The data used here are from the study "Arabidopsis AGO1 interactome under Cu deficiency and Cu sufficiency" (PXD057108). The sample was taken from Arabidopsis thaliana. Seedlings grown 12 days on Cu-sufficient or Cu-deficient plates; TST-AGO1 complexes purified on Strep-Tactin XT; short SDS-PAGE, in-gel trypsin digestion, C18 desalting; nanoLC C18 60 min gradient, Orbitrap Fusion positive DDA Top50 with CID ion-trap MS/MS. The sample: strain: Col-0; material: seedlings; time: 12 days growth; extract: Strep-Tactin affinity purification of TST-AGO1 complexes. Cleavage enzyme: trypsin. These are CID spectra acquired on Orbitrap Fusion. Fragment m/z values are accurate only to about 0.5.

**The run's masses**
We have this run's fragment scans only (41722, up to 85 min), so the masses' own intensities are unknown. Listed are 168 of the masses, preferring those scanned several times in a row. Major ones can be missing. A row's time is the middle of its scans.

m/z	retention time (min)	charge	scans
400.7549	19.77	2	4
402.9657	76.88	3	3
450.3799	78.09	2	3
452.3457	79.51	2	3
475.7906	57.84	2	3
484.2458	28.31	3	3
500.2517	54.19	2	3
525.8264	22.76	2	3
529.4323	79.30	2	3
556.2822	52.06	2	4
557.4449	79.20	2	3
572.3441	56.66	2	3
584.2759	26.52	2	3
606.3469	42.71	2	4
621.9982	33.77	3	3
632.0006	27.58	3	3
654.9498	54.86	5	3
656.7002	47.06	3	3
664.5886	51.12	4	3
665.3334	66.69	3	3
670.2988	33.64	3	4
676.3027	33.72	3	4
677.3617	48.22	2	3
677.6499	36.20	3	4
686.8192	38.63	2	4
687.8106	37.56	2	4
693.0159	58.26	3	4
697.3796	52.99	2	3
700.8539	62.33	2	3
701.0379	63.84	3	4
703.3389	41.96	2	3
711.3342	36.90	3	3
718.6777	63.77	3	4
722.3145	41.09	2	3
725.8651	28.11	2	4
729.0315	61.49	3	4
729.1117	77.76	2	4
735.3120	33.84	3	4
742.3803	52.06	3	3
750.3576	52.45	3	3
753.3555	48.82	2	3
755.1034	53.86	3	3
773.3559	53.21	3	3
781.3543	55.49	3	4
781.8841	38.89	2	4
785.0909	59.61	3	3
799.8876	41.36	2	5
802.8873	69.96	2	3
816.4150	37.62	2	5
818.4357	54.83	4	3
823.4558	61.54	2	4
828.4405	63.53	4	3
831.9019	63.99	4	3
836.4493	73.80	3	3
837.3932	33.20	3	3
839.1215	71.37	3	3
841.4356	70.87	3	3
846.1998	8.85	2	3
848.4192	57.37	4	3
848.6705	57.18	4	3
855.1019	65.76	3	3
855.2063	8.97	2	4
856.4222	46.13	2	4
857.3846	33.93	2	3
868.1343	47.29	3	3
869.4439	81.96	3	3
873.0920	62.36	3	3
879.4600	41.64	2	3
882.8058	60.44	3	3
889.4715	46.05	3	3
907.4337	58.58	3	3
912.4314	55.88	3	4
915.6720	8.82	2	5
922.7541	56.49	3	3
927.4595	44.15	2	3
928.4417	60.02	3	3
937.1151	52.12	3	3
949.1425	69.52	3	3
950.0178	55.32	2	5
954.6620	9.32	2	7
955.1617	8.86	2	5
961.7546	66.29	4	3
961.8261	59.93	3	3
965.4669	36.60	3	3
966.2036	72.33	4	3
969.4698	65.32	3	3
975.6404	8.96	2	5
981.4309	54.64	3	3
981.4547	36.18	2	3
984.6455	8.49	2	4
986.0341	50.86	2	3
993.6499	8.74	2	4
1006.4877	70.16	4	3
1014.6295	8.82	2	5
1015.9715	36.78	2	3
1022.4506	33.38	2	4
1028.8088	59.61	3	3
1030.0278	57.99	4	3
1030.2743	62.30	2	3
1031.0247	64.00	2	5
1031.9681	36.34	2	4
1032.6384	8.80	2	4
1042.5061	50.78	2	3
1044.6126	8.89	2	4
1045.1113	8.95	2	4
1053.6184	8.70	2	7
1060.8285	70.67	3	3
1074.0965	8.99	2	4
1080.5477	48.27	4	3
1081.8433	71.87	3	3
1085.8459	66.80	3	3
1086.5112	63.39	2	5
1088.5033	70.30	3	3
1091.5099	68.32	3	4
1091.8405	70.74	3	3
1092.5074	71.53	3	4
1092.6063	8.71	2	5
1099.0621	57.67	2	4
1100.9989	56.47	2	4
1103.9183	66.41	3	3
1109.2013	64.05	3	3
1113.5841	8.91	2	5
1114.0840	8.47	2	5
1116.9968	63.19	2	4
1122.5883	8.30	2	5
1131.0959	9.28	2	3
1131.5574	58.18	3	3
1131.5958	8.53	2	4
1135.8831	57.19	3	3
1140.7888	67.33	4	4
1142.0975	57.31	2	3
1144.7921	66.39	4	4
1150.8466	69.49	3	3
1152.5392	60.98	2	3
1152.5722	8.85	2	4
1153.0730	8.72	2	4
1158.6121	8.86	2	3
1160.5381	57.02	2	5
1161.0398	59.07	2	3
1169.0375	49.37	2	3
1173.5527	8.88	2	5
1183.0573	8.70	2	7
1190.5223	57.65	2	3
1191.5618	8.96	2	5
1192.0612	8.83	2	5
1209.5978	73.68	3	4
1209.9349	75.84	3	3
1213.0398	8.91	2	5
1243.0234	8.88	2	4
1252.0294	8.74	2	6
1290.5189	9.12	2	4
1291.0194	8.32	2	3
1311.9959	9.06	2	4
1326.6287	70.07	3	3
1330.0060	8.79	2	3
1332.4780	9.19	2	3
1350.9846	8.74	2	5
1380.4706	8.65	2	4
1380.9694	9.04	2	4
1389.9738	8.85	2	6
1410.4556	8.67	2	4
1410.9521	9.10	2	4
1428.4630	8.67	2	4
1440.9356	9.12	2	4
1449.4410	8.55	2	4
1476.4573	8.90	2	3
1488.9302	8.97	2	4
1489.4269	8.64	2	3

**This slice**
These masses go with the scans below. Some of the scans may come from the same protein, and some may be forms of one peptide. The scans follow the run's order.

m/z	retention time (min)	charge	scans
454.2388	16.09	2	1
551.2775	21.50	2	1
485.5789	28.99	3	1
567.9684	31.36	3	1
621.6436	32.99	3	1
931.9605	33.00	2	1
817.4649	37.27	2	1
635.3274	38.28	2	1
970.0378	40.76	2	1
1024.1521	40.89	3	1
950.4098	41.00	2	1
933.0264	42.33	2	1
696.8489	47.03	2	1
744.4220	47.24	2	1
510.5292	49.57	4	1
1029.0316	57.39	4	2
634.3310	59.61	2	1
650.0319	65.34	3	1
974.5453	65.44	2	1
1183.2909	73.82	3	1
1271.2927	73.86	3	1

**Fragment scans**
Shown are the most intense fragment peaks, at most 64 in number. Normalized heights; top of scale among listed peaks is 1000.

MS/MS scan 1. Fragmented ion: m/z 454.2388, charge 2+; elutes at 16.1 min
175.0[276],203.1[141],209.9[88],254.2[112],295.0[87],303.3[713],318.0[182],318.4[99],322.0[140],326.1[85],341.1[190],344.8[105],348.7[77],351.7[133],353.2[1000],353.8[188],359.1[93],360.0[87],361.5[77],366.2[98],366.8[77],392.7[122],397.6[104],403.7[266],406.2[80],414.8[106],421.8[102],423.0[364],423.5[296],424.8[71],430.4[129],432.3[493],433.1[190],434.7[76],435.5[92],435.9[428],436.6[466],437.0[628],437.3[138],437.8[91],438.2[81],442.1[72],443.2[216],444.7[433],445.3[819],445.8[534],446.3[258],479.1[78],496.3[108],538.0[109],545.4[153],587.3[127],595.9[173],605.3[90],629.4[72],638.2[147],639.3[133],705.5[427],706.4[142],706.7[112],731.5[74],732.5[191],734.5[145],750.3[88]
Best match: TTC(cam)IEKR
Confidence in the match: 0.98
Also possible: none close
Assignments: 203.1 = b2 | 303.3 = y2 | 353.2 = y5^2+ | 432.3 = y3 | 433.1 = y3 13C | 445.3 = p-18^2+ | 545.4 = y4 | 587.3 = b5-18 | 605.3 = b5 | 705.5 = y5 | 706.4 = y5 13C

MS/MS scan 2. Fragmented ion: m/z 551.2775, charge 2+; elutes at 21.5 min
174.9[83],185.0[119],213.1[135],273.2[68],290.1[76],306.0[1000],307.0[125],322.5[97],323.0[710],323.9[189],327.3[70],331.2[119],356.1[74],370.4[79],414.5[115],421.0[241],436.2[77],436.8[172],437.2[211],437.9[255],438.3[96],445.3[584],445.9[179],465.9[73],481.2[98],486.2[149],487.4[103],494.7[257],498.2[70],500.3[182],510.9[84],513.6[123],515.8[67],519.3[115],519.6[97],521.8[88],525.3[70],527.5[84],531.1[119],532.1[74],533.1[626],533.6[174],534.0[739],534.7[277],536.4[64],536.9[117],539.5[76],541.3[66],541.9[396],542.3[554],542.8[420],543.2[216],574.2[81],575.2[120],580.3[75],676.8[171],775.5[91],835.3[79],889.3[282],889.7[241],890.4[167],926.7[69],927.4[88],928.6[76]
Best match: IVNSNHFDR
Confidence in the match: 0.99
Also possible: none close
Assignments: 174.9 = y1 | 185.0 = a2 | 213.1 = b2 | 273.2 = y2-17 | 290.1 = y2 | 327.3 = b3 | 436.2 = y7-18^2+ | 437.2 = y3 | 445.3 = y7^2+ | 494.7 = y8^2+ | 542.3 = p-18^2+ | 574.2 = y4 | 775.5 = y6 | 889.3 = y7 | 927.4 = b8

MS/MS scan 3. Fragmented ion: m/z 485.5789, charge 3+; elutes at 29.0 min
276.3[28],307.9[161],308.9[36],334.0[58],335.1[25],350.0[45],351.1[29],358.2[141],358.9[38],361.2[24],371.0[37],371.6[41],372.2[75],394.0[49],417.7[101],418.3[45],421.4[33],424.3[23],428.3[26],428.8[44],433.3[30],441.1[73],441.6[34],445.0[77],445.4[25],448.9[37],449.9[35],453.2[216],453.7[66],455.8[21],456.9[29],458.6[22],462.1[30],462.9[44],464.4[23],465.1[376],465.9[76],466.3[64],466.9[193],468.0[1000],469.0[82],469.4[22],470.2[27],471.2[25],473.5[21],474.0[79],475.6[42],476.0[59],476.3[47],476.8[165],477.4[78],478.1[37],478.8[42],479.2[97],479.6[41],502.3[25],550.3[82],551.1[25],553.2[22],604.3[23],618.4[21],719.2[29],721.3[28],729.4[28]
Best match: C(cam)HGVPVALASNSSR
Confidence in the match: 0.90
Also possible: none close
Assignments: 417.7 = b8^2+ | 453.2 = b9^2+ or y9^2+ | 550.3 = y5 | 721.3 = b7

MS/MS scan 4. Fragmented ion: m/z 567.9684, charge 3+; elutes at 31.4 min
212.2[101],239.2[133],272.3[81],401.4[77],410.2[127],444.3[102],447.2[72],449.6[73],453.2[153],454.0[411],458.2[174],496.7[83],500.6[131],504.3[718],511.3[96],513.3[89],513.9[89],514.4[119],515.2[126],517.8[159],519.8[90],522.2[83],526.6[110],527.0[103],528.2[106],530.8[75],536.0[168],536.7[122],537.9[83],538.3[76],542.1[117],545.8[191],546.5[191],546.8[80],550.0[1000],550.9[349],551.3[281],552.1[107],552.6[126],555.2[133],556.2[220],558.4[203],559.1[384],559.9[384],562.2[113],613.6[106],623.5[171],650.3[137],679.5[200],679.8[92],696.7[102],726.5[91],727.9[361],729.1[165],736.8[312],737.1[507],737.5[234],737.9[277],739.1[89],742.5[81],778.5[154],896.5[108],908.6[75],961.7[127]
Best match: TKDIALVSSHSAVMDK
Confidence in the match: 0.90
Also possible: none close
Assignments: 212.2 = b2-18 | 458.2 = b4 or b9^2+ | 511.3 = b5-18 | 527.0 = b10^2+ | 530.8 = y10^2+ | 562.2 = p-18^3+ | 650.3 = y6 | 679.5 = y13^2+ | 737.1 = y14^2+ | 778.5 = b15^2+

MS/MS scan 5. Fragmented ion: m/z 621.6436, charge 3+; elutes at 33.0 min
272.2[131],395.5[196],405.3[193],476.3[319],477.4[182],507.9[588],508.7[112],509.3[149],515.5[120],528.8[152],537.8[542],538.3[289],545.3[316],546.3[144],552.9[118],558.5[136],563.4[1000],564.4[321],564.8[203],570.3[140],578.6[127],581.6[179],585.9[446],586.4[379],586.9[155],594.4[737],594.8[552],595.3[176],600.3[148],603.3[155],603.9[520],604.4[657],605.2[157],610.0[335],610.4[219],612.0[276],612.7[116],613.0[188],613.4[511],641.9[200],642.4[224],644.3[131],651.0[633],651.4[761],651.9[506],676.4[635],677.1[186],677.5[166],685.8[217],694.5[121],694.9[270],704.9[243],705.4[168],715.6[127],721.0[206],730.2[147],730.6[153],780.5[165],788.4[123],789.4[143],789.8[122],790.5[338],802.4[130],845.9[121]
Best match: SSDPKSQDTQLLSATER
Confidence in the match: 0.99
Also possible: none close
Assignments: 272.2 = b3-18 | 405.3 = y3 | 476.3 = y4 | 537.8 = b10^2+ | 563.4 = y5 | 564.4 = y5 13C | 594.4 = b11^2+ | 651.0 = b12^2+ | 676.4 = y6 | 694.5 = b13^2+ | 780.5 = b15^2+ | 789.4 = y7

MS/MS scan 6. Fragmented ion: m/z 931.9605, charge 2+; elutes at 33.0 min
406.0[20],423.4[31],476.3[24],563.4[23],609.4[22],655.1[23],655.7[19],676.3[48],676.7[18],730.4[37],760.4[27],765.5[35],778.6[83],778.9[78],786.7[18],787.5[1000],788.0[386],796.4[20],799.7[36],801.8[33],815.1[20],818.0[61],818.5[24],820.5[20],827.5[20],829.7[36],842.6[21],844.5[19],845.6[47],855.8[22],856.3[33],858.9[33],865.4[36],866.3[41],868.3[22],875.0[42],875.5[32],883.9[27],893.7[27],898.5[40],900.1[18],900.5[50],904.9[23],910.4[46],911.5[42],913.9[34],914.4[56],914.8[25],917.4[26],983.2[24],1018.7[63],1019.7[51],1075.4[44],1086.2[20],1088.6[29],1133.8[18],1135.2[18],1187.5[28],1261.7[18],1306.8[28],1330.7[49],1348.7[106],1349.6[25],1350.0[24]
Same neutral mass as scan 5, in a different charge state and at about the same time. Shared peaks include that scan's y4, y5 and y6.
Best match: SSDPKSQDTQLLSATER
Confidence in the match: 0.99
Also possible: none close
Assignments: 476.3 = y4 | 563.4 = y5 | 676.3 = y6 | 730.4 = b7 | 778.6 = y14-18^2+ | 787.5 = y14^2+ | 827.5 = b8-18 | 900.5 = y8-17 | 1018.7 = y9 | 1019.7 = y9 13C | 1330.7 = y12-18 | 1348.7 = y12 | 1349.6 = y12 13C

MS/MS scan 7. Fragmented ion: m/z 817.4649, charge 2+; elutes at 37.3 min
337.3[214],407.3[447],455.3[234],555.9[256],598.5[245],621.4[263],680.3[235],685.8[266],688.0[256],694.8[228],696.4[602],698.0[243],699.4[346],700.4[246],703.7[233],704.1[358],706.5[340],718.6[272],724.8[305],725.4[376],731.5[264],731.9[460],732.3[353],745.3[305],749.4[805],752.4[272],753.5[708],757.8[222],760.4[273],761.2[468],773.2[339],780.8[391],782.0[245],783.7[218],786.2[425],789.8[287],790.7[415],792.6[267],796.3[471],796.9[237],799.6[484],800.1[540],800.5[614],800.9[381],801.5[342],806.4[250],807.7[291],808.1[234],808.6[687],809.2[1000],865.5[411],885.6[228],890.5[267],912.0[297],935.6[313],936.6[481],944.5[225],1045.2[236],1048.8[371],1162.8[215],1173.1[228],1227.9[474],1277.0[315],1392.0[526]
Best match: TAGKDLIADKLTYPK
Confidence in the match: 0.99
Also possible: none close
Assignments: 407.3 = y3 | 455.3 = b5-18 | 621.4 = y5 | 699.4 = b7 | 731.9 = y13^2+ | 749.4 = y6 | 752.4 = b8-18 | 808.6 = p-18^2+ | 885.6 = b9 | 935.6 = y8 | 1048.8 = y9 | 1227.9 = b12 | 1277.0 = y11

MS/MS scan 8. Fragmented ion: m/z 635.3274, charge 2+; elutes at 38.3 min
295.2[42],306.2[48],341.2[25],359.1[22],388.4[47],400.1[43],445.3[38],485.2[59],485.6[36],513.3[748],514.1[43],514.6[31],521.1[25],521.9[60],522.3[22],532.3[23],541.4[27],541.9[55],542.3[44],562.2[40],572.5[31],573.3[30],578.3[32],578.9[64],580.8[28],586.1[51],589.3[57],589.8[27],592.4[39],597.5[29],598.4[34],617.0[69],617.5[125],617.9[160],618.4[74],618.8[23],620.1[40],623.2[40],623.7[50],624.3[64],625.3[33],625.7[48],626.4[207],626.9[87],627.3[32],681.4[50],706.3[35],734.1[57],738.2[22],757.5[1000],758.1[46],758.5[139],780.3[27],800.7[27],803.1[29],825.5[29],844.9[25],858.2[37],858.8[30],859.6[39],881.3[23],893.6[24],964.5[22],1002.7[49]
Best match: (pyro)-QSSNLPAGSGQLK
Confidence in the match: 0.99
Also possible: none close
Assignments: 388.4 = y3 | 400.1 = b4 | 445.3 = y4 | 513.3 = b5 | 514.1 = b5 13C | 532.3 = y5 | 589.3 = y6 | 626.4 = p-18^2+ | 681.4 = b7 | 757.5 = y8 | 825.5 = b9

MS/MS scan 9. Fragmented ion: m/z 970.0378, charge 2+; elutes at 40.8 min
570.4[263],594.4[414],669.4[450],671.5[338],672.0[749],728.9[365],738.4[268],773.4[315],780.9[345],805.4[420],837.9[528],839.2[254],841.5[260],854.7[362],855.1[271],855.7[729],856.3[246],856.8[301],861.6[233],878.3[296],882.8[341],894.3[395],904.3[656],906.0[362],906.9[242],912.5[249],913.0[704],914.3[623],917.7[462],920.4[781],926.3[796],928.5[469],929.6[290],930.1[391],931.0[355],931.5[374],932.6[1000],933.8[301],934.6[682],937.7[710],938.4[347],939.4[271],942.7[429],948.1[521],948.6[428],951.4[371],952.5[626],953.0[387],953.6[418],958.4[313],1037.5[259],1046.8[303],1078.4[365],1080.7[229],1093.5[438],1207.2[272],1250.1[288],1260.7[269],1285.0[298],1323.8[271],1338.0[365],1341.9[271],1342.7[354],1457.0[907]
Best match: no peptide assigned

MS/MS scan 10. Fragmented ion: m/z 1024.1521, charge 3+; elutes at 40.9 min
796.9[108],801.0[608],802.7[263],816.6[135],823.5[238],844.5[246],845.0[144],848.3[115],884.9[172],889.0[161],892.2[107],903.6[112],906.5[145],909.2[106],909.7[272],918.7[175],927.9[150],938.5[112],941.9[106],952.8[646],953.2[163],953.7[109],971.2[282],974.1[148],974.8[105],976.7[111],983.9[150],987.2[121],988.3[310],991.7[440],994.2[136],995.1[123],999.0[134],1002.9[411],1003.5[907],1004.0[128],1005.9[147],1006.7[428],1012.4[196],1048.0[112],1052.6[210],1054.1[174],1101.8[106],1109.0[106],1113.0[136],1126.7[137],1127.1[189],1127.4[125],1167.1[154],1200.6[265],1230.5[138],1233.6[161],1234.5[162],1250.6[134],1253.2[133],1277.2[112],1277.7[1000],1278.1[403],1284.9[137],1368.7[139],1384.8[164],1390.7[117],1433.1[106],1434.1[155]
Best match: SDNSLSSQFVTSESPANTAQQDSGKEAVGK selected as M+1
Confidence in the match: 0.90
Also possible: none close
Assignments: 801.0 = y16^2+ | 844.5 = y17^2+ | 909.2 = y18^2+ | 952.8 = y19^2+ | 1002.9 = y20^2+ | 1052.6 = y21^2+ | 1233.6 = y24^2+ | 1277.2 = y25^2+ | 1434.1 = y28^2+ or b28^2+

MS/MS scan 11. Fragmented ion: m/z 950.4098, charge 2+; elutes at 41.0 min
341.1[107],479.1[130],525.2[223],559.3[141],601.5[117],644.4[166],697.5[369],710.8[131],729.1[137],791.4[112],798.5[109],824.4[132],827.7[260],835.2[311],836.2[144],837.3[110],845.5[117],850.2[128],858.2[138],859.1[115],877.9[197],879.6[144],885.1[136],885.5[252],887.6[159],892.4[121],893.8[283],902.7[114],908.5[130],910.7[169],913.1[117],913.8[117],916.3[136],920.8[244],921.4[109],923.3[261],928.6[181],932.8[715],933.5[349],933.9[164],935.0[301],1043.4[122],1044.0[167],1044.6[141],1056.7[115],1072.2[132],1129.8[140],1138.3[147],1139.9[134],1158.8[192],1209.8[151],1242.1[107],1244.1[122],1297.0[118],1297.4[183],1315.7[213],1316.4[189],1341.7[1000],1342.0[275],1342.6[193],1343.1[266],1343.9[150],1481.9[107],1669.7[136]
Best match: SNDGANPSNQAFNYGMGR
Confidence in the match: 0.90
Also possible: none close
Assignments: 559.3 = b6 | 697.5 = y6 | 827.7 = y7-17 | 850.2 = y16^2+ | 1044.0 = y9 | 1056.7 = b11 | 1341.7 = y12

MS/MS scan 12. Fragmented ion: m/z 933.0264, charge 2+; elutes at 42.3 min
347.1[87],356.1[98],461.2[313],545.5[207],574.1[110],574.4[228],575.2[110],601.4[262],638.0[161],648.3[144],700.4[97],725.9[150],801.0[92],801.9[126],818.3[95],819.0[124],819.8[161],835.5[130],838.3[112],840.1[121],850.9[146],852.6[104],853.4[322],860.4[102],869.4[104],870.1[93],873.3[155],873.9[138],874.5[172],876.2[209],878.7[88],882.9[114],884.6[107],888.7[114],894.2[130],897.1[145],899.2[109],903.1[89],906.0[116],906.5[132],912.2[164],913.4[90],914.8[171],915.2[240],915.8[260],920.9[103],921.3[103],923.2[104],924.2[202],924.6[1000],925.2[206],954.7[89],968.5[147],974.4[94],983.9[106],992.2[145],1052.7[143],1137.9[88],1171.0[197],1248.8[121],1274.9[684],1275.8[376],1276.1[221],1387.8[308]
Best match: QHVIIPNHILVPEAER
Confidence in the match: 0.90
Also possible: none close
Assignments: 461.2 = b4-17 | 574.4 = b5-17 | 601.4 = y5 | 638.0 = y11^2+ | 700.4 = y6 | 869.4 = y15^2+ | 924.2 = p-18^2+ | 1052.7 = b9 | 1274.9 = y11 | 1275.8 = y11 13C | 1387.8 = y12

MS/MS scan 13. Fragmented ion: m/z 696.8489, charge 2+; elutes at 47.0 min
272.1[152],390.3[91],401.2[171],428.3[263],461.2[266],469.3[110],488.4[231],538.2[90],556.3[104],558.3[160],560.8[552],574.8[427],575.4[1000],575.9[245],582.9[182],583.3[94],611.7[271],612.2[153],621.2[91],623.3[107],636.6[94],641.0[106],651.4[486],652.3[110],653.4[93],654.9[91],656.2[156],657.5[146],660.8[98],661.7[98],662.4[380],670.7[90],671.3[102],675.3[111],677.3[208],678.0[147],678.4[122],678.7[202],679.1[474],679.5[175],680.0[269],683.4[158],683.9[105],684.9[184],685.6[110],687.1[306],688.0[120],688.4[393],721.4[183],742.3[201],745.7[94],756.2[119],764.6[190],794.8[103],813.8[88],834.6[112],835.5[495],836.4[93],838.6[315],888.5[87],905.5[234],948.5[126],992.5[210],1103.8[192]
Best match: GIC(cam)NIALYSEPR
Confidence in the match: 0.90
Also possible: none close
Assignments: 401.2 = y3 | 428.3 = b4-17 | 488.4 = y4 | 558.3 = b5 | 651.4 = y5 | 652.3 = y5 13C | 764.6 = y6 | 835.5 = y7 | 836.4 = y7 13C | 888.5 = b8-17 | 905.5 = b8 | 948.5 = y8 | 992.5 = b9

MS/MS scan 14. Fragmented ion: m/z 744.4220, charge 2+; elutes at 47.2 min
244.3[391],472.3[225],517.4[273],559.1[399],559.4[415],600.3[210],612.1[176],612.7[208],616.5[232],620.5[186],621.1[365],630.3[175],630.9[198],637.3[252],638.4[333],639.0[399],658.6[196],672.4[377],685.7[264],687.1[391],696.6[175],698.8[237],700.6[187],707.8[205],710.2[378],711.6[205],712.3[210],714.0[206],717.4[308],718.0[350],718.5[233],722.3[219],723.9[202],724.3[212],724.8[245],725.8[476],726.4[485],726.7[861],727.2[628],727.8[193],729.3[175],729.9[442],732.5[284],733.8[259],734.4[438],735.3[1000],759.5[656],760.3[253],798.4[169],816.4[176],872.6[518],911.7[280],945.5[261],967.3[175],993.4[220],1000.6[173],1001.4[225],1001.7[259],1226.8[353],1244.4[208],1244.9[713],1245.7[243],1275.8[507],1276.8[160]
Best match: IVSSTGALSLSEVPK
Confidence in the match: 0.99
Also possible: none close
Assignments: 244.3 = y2 | 472.3 = y4 | 517.4 = a6 | 559.4 = y5 | 616.5 = b7 | 638.4 = y13^2+ | 672.4 = y6 | 735.3 = p-18^2+ | 759.5 = y7 | 798.4 = b9-18 | 816.4 = b9 | 872.6 = y8 | 911.7 = b10-18 | 1000.6 = y10 | 1244.9 = b13 | 1245.7 = b13 13C | 1275.8 = y13 | 1276.8 = y13 13C

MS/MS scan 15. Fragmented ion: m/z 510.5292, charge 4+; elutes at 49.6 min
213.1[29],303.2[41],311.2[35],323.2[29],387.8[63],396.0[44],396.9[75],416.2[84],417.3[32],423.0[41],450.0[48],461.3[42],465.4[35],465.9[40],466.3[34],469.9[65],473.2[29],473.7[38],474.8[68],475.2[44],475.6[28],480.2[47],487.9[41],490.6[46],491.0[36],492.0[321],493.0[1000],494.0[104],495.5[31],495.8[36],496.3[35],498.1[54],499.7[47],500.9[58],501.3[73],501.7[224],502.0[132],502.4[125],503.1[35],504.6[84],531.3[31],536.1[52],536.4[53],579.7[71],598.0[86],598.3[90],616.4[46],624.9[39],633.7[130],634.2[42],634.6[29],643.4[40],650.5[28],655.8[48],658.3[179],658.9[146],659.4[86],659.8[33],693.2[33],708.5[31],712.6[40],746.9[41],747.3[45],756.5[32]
Best match: KTSVDDQASQHLLSLLQR
Confidence in the match: 0.99
Also possible: none close
Assignments: 303.2 = y2 | 416.2 = y3 or b4 | 504.6 = b14^3+ | 531.3 = b5 | 598.0 = y10^2+ | 616.4 = y5 | 633.7 = y11^2+

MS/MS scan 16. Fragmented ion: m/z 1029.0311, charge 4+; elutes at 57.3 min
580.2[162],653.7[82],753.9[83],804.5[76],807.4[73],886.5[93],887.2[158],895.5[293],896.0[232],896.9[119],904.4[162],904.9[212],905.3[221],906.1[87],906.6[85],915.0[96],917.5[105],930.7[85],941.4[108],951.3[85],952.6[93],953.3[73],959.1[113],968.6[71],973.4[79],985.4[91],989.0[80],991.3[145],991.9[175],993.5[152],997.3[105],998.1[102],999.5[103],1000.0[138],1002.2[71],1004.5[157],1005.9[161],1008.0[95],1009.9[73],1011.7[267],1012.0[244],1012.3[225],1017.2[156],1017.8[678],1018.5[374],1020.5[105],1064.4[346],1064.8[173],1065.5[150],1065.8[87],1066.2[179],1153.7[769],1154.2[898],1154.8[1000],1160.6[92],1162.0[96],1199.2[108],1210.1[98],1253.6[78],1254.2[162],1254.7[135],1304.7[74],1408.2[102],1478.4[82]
Best match: SDEVNHAPTIPGSSNTSLPSQSNAPRPLVPPGFASTILEK
Confidence in the match: 0.90
Also possible: none close
Assignments: 753.9 = b15^2+ | 804.5 = b16^2+ | 807.4 = y23^3+ | 904.4 = b18^2+ | 915.0 = b27^3+ | 951.3 = b9 | 953.3 = b19^2+ | 1064.4 = b10 | 1153.7 = y22^2+ | 1210.1 = y23^2+ | 1253.6 = y24^2+

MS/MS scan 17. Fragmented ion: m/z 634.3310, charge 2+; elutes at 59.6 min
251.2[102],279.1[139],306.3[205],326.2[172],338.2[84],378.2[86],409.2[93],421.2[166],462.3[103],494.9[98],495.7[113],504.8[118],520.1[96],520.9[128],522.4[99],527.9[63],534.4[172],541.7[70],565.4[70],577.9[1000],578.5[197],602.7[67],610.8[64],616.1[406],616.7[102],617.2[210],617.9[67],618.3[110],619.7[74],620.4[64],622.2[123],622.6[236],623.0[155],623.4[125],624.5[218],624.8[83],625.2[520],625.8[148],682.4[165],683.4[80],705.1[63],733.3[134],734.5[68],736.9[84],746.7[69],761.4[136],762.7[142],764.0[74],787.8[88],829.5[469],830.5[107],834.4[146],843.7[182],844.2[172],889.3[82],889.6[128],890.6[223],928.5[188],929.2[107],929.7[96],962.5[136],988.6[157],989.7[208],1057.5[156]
Best match: LPEVFC(cam)LAYR
Confidence in the match: 0.99
Also possible: none close
Assignments: 338.2 = y2 | 409.2 = y3 | 421.2 = b4-18 | 522.4 = y4 | 577.9 = y9^2+ | 625.2 = p-18^2+ | 682.4 = y5 | 683.4 = y5 13C | 829.5 = y6 | 830.5 = y6 13C | 928.5 = y7 | 1057.5 = y8

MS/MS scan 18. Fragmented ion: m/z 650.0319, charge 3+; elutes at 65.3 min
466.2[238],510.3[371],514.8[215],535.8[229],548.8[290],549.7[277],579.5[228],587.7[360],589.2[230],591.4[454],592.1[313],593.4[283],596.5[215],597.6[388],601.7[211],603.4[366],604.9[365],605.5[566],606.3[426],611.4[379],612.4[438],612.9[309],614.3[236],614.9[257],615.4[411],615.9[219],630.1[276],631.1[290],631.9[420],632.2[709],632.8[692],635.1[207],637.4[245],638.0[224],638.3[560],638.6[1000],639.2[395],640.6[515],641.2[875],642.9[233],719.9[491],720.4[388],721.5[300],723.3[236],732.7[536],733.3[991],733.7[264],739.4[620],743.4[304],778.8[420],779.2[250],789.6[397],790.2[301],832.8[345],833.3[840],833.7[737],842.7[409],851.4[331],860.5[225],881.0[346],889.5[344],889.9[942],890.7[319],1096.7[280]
Best match: GLLSLLQGADKLQTFDTK
Confidence in the match: 0.99
Also possible: none close
Assignments: 466.2 = b5-18 | 510.3 = y4 | 579.5 = b6-18 | 593.4 = y16^3+ or y5-18 | 596.5 = b12-18^2+ | 605.5 = b12^2+ | 611.4 = y5 | 612.4 = y11^2+ | 631.1 = y17^3+ | 719.9 = b14^2+ | 733.3 = y13^2+ | 739.4 = y6 | 789.6 = y14^2+ | 833.3 = y15^2+ | 851.4 = b16^2+ | 889.9 = y16^2+ | 1096.7 = b11

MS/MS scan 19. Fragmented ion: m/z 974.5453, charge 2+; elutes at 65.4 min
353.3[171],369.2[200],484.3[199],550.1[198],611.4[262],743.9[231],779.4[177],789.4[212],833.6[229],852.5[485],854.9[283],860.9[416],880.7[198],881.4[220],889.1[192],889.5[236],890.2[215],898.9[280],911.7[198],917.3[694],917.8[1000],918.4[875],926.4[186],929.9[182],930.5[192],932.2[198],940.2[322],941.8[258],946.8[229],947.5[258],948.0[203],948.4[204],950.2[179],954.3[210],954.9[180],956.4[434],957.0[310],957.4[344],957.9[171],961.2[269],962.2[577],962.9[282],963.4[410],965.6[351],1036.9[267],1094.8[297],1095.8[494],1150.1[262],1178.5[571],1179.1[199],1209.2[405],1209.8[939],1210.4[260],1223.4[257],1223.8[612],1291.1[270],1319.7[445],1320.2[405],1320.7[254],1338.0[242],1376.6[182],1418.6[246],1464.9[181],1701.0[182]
Best match: GLLSLLQGADKLQTFDTK
Confidence in the match: 0.98
Also possible: none close
Assignments: 353.3 = b4-18 | 484.3 = b5 | 611.4 = y5 | 852.5 = y7 | 965.6 = p-18^2+ | 1095.8 = y9 | 1209.8 = b12 | 1223.8 = y11 | 1338.0 = b13 | 1464.9 = y13 | 1701.0 = b16

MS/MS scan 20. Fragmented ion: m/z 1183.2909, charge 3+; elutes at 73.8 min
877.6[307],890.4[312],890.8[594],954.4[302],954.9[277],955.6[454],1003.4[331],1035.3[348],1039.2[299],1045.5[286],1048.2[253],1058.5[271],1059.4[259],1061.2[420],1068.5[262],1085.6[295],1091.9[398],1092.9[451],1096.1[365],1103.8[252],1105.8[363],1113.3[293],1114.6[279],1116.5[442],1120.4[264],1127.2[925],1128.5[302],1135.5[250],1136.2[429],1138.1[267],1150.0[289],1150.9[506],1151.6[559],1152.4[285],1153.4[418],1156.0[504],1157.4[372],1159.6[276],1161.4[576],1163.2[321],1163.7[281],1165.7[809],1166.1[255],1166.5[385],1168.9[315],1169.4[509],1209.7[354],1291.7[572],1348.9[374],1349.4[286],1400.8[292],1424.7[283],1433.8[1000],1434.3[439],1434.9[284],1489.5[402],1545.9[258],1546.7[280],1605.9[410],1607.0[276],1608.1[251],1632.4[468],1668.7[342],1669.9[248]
Best match: NVAGDIIGIIQESSEIKPTPFQPYTEVFGIQR selected as M+1
Confidence in the match: 0.30
Also possible: none close
Assignments: 954.4 = y16^2+ | 1105.8 = b21^2+ | 1209.7 = y10 | 1489.5 = y26^2+ | 1545.9 = y27^2+

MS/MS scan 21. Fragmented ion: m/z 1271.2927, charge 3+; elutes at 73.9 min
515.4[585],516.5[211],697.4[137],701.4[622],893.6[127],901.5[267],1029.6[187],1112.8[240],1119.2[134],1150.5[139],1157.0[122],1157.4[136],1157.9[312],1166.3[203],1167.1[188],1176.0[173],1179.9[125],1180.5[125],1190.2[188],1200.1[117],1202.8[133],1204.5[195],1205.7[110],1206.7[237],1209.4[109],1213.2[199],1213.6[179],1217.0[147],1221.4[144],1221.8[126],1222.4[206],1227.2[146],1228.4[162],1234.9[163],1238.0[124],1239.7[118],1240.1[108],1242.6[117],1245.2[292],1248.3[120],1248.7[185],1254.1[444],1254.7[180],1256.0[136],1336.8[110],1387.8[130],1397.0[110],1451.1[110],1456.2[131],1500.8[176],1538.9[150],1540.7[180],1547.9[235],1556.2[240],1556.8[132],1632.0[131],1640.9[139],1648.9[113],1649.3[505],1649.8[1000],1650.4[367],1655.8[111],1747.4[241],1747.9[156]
Best match: STTAGEADPGKSLTLENLFGSAFMN(deam)ELQSIGEPVSGR
Confidence in the match: 0.45
Also possible: STTAGEADPGKSLTLENLFGSAFMNELQSIGEPVSGR selected as M+1 (prob. 0.25); STTAGEADPGKSLTLEN(deam)LFGSAFMNELQSIGEPVSGR (prob. 0.10)
Assignments under the best match: 515.4 = y5 | 516.5 = y5 13C | 701.4 = y7 | 893.6 = b18^2+ | 901.5 = y9 | 1029.6 = y10 | 1213.6 = b24^2+ | 1242.6 = y36^3+ | 1248.7 = y23^2+ | 1254.7 = y12-17 | 1456.2 = b28^2+ | 1500.8 = y14-17 | 1540.7 = b16-18 or y29^2+ | 1556.2 = b30^2+ | 1649.3 = b32^2+ | 1655.8 = b17-17 | 1747.4 = b34^2+

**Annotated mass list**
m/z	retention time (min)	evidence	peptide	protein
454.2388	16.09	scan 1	TTC(cam)IEKR	LPD1 (or a close relative)
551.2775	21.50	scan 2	IVNSNHFDR	ALDH3H1
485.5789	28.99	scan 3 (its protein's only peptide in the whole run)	C(cam)HGVPVALASNSSR	FHY (rests on one peptide)
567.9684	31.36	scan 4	TKDIALVSSHSAVMDK	Flocculation protein (DUF1296) (Q0WUY5)
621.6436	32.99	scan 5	SSDPKSQDTQLLSATER	CBE1
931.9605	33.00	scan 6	SSDPKSQDTQLLSATER	CBE1
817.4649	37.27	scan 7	TAGKDLIADKLTYPK	GGPPS1 (or a close relative)
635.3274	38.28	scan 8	(pyro)-QSSNLPAGSGQLK	Flocculation protein (DUF1296) (Q0WUY5)
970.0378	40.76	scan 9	unknown	-
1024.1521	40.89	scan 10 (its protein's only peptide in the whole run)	SDNSLSSQFVTSESPANTAQQDSGKEAVGK selected as M+1	RAF20 (rests on one peptide)
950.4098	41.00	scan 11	SNDGANPSNQAFNYGMGR	PCFS4
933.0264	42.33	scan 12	QHVIIPNHILVPEAER	Flocculation protein (DUF1296) (Q0WUY5)
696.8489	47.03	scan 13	GIC(cam)NIALYSEPR	SNAT2
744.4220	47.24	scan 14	IVSSTGALSLSEVPK	LPD1
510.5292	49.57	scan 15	KTSVDDQASQHLLSLLQR	CBE1
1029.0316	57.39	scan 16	SDEVNHAPTIPGSSNTSLPSQSNAPRPLVPPGFASTILEK	CBE1
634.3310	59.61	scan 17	LPEVFC(cam)LAYR	PCFS4
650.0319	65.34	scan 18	GLLSLLQGADKLQTFDTK	CBE1
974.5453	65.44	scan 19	GLLSLLQGADKLQTFDTK	CBE1
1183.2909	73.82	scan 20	NVAGDIIGIIQESSEIKPTPFQPYTEVFGIQR selected as M+1 (only a guess)	LHCB4.3, if the peptide is right
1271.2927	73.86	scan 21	STTAGEADPGKSLTLENLFGSAFMN(deam)ELQSIGEPVSGR (only a guess)	CBE1, if the peptide is right

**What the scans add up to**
- Scans 1 and 14: 2 peptides of Dihydrolipoyl dehydrogenase 1, mitochondrial (LPD1, Q9M5K3). These scans cover residues 69-75 and 201-215 of its 507 residues. 1 of the peptides could also come from a close relative.
- Scans 4, 8 and 12: 3 peptides of Flocculation protein (DUF1296) (At3g07660, Q0WUY5). These scans cover residues 136-151, 165-177 and 367-382 of its 841 residues.
- Scans 5, 6, 15, 16, 18 and 19: 4 peptides of Chorismate synthase (CBE1, Q56YR0). These scans cover residues 277-316, 506-523 and 601-635 of its 991 residues. Scan 21 may belong here too.
- Scans 11 and 17: 2 peptides of Polyadenylation and cleavage factor homolog 4 (PCFS4, Q0WPF2). These scans cover residues 143-152 and 269-286 of its 808 residues.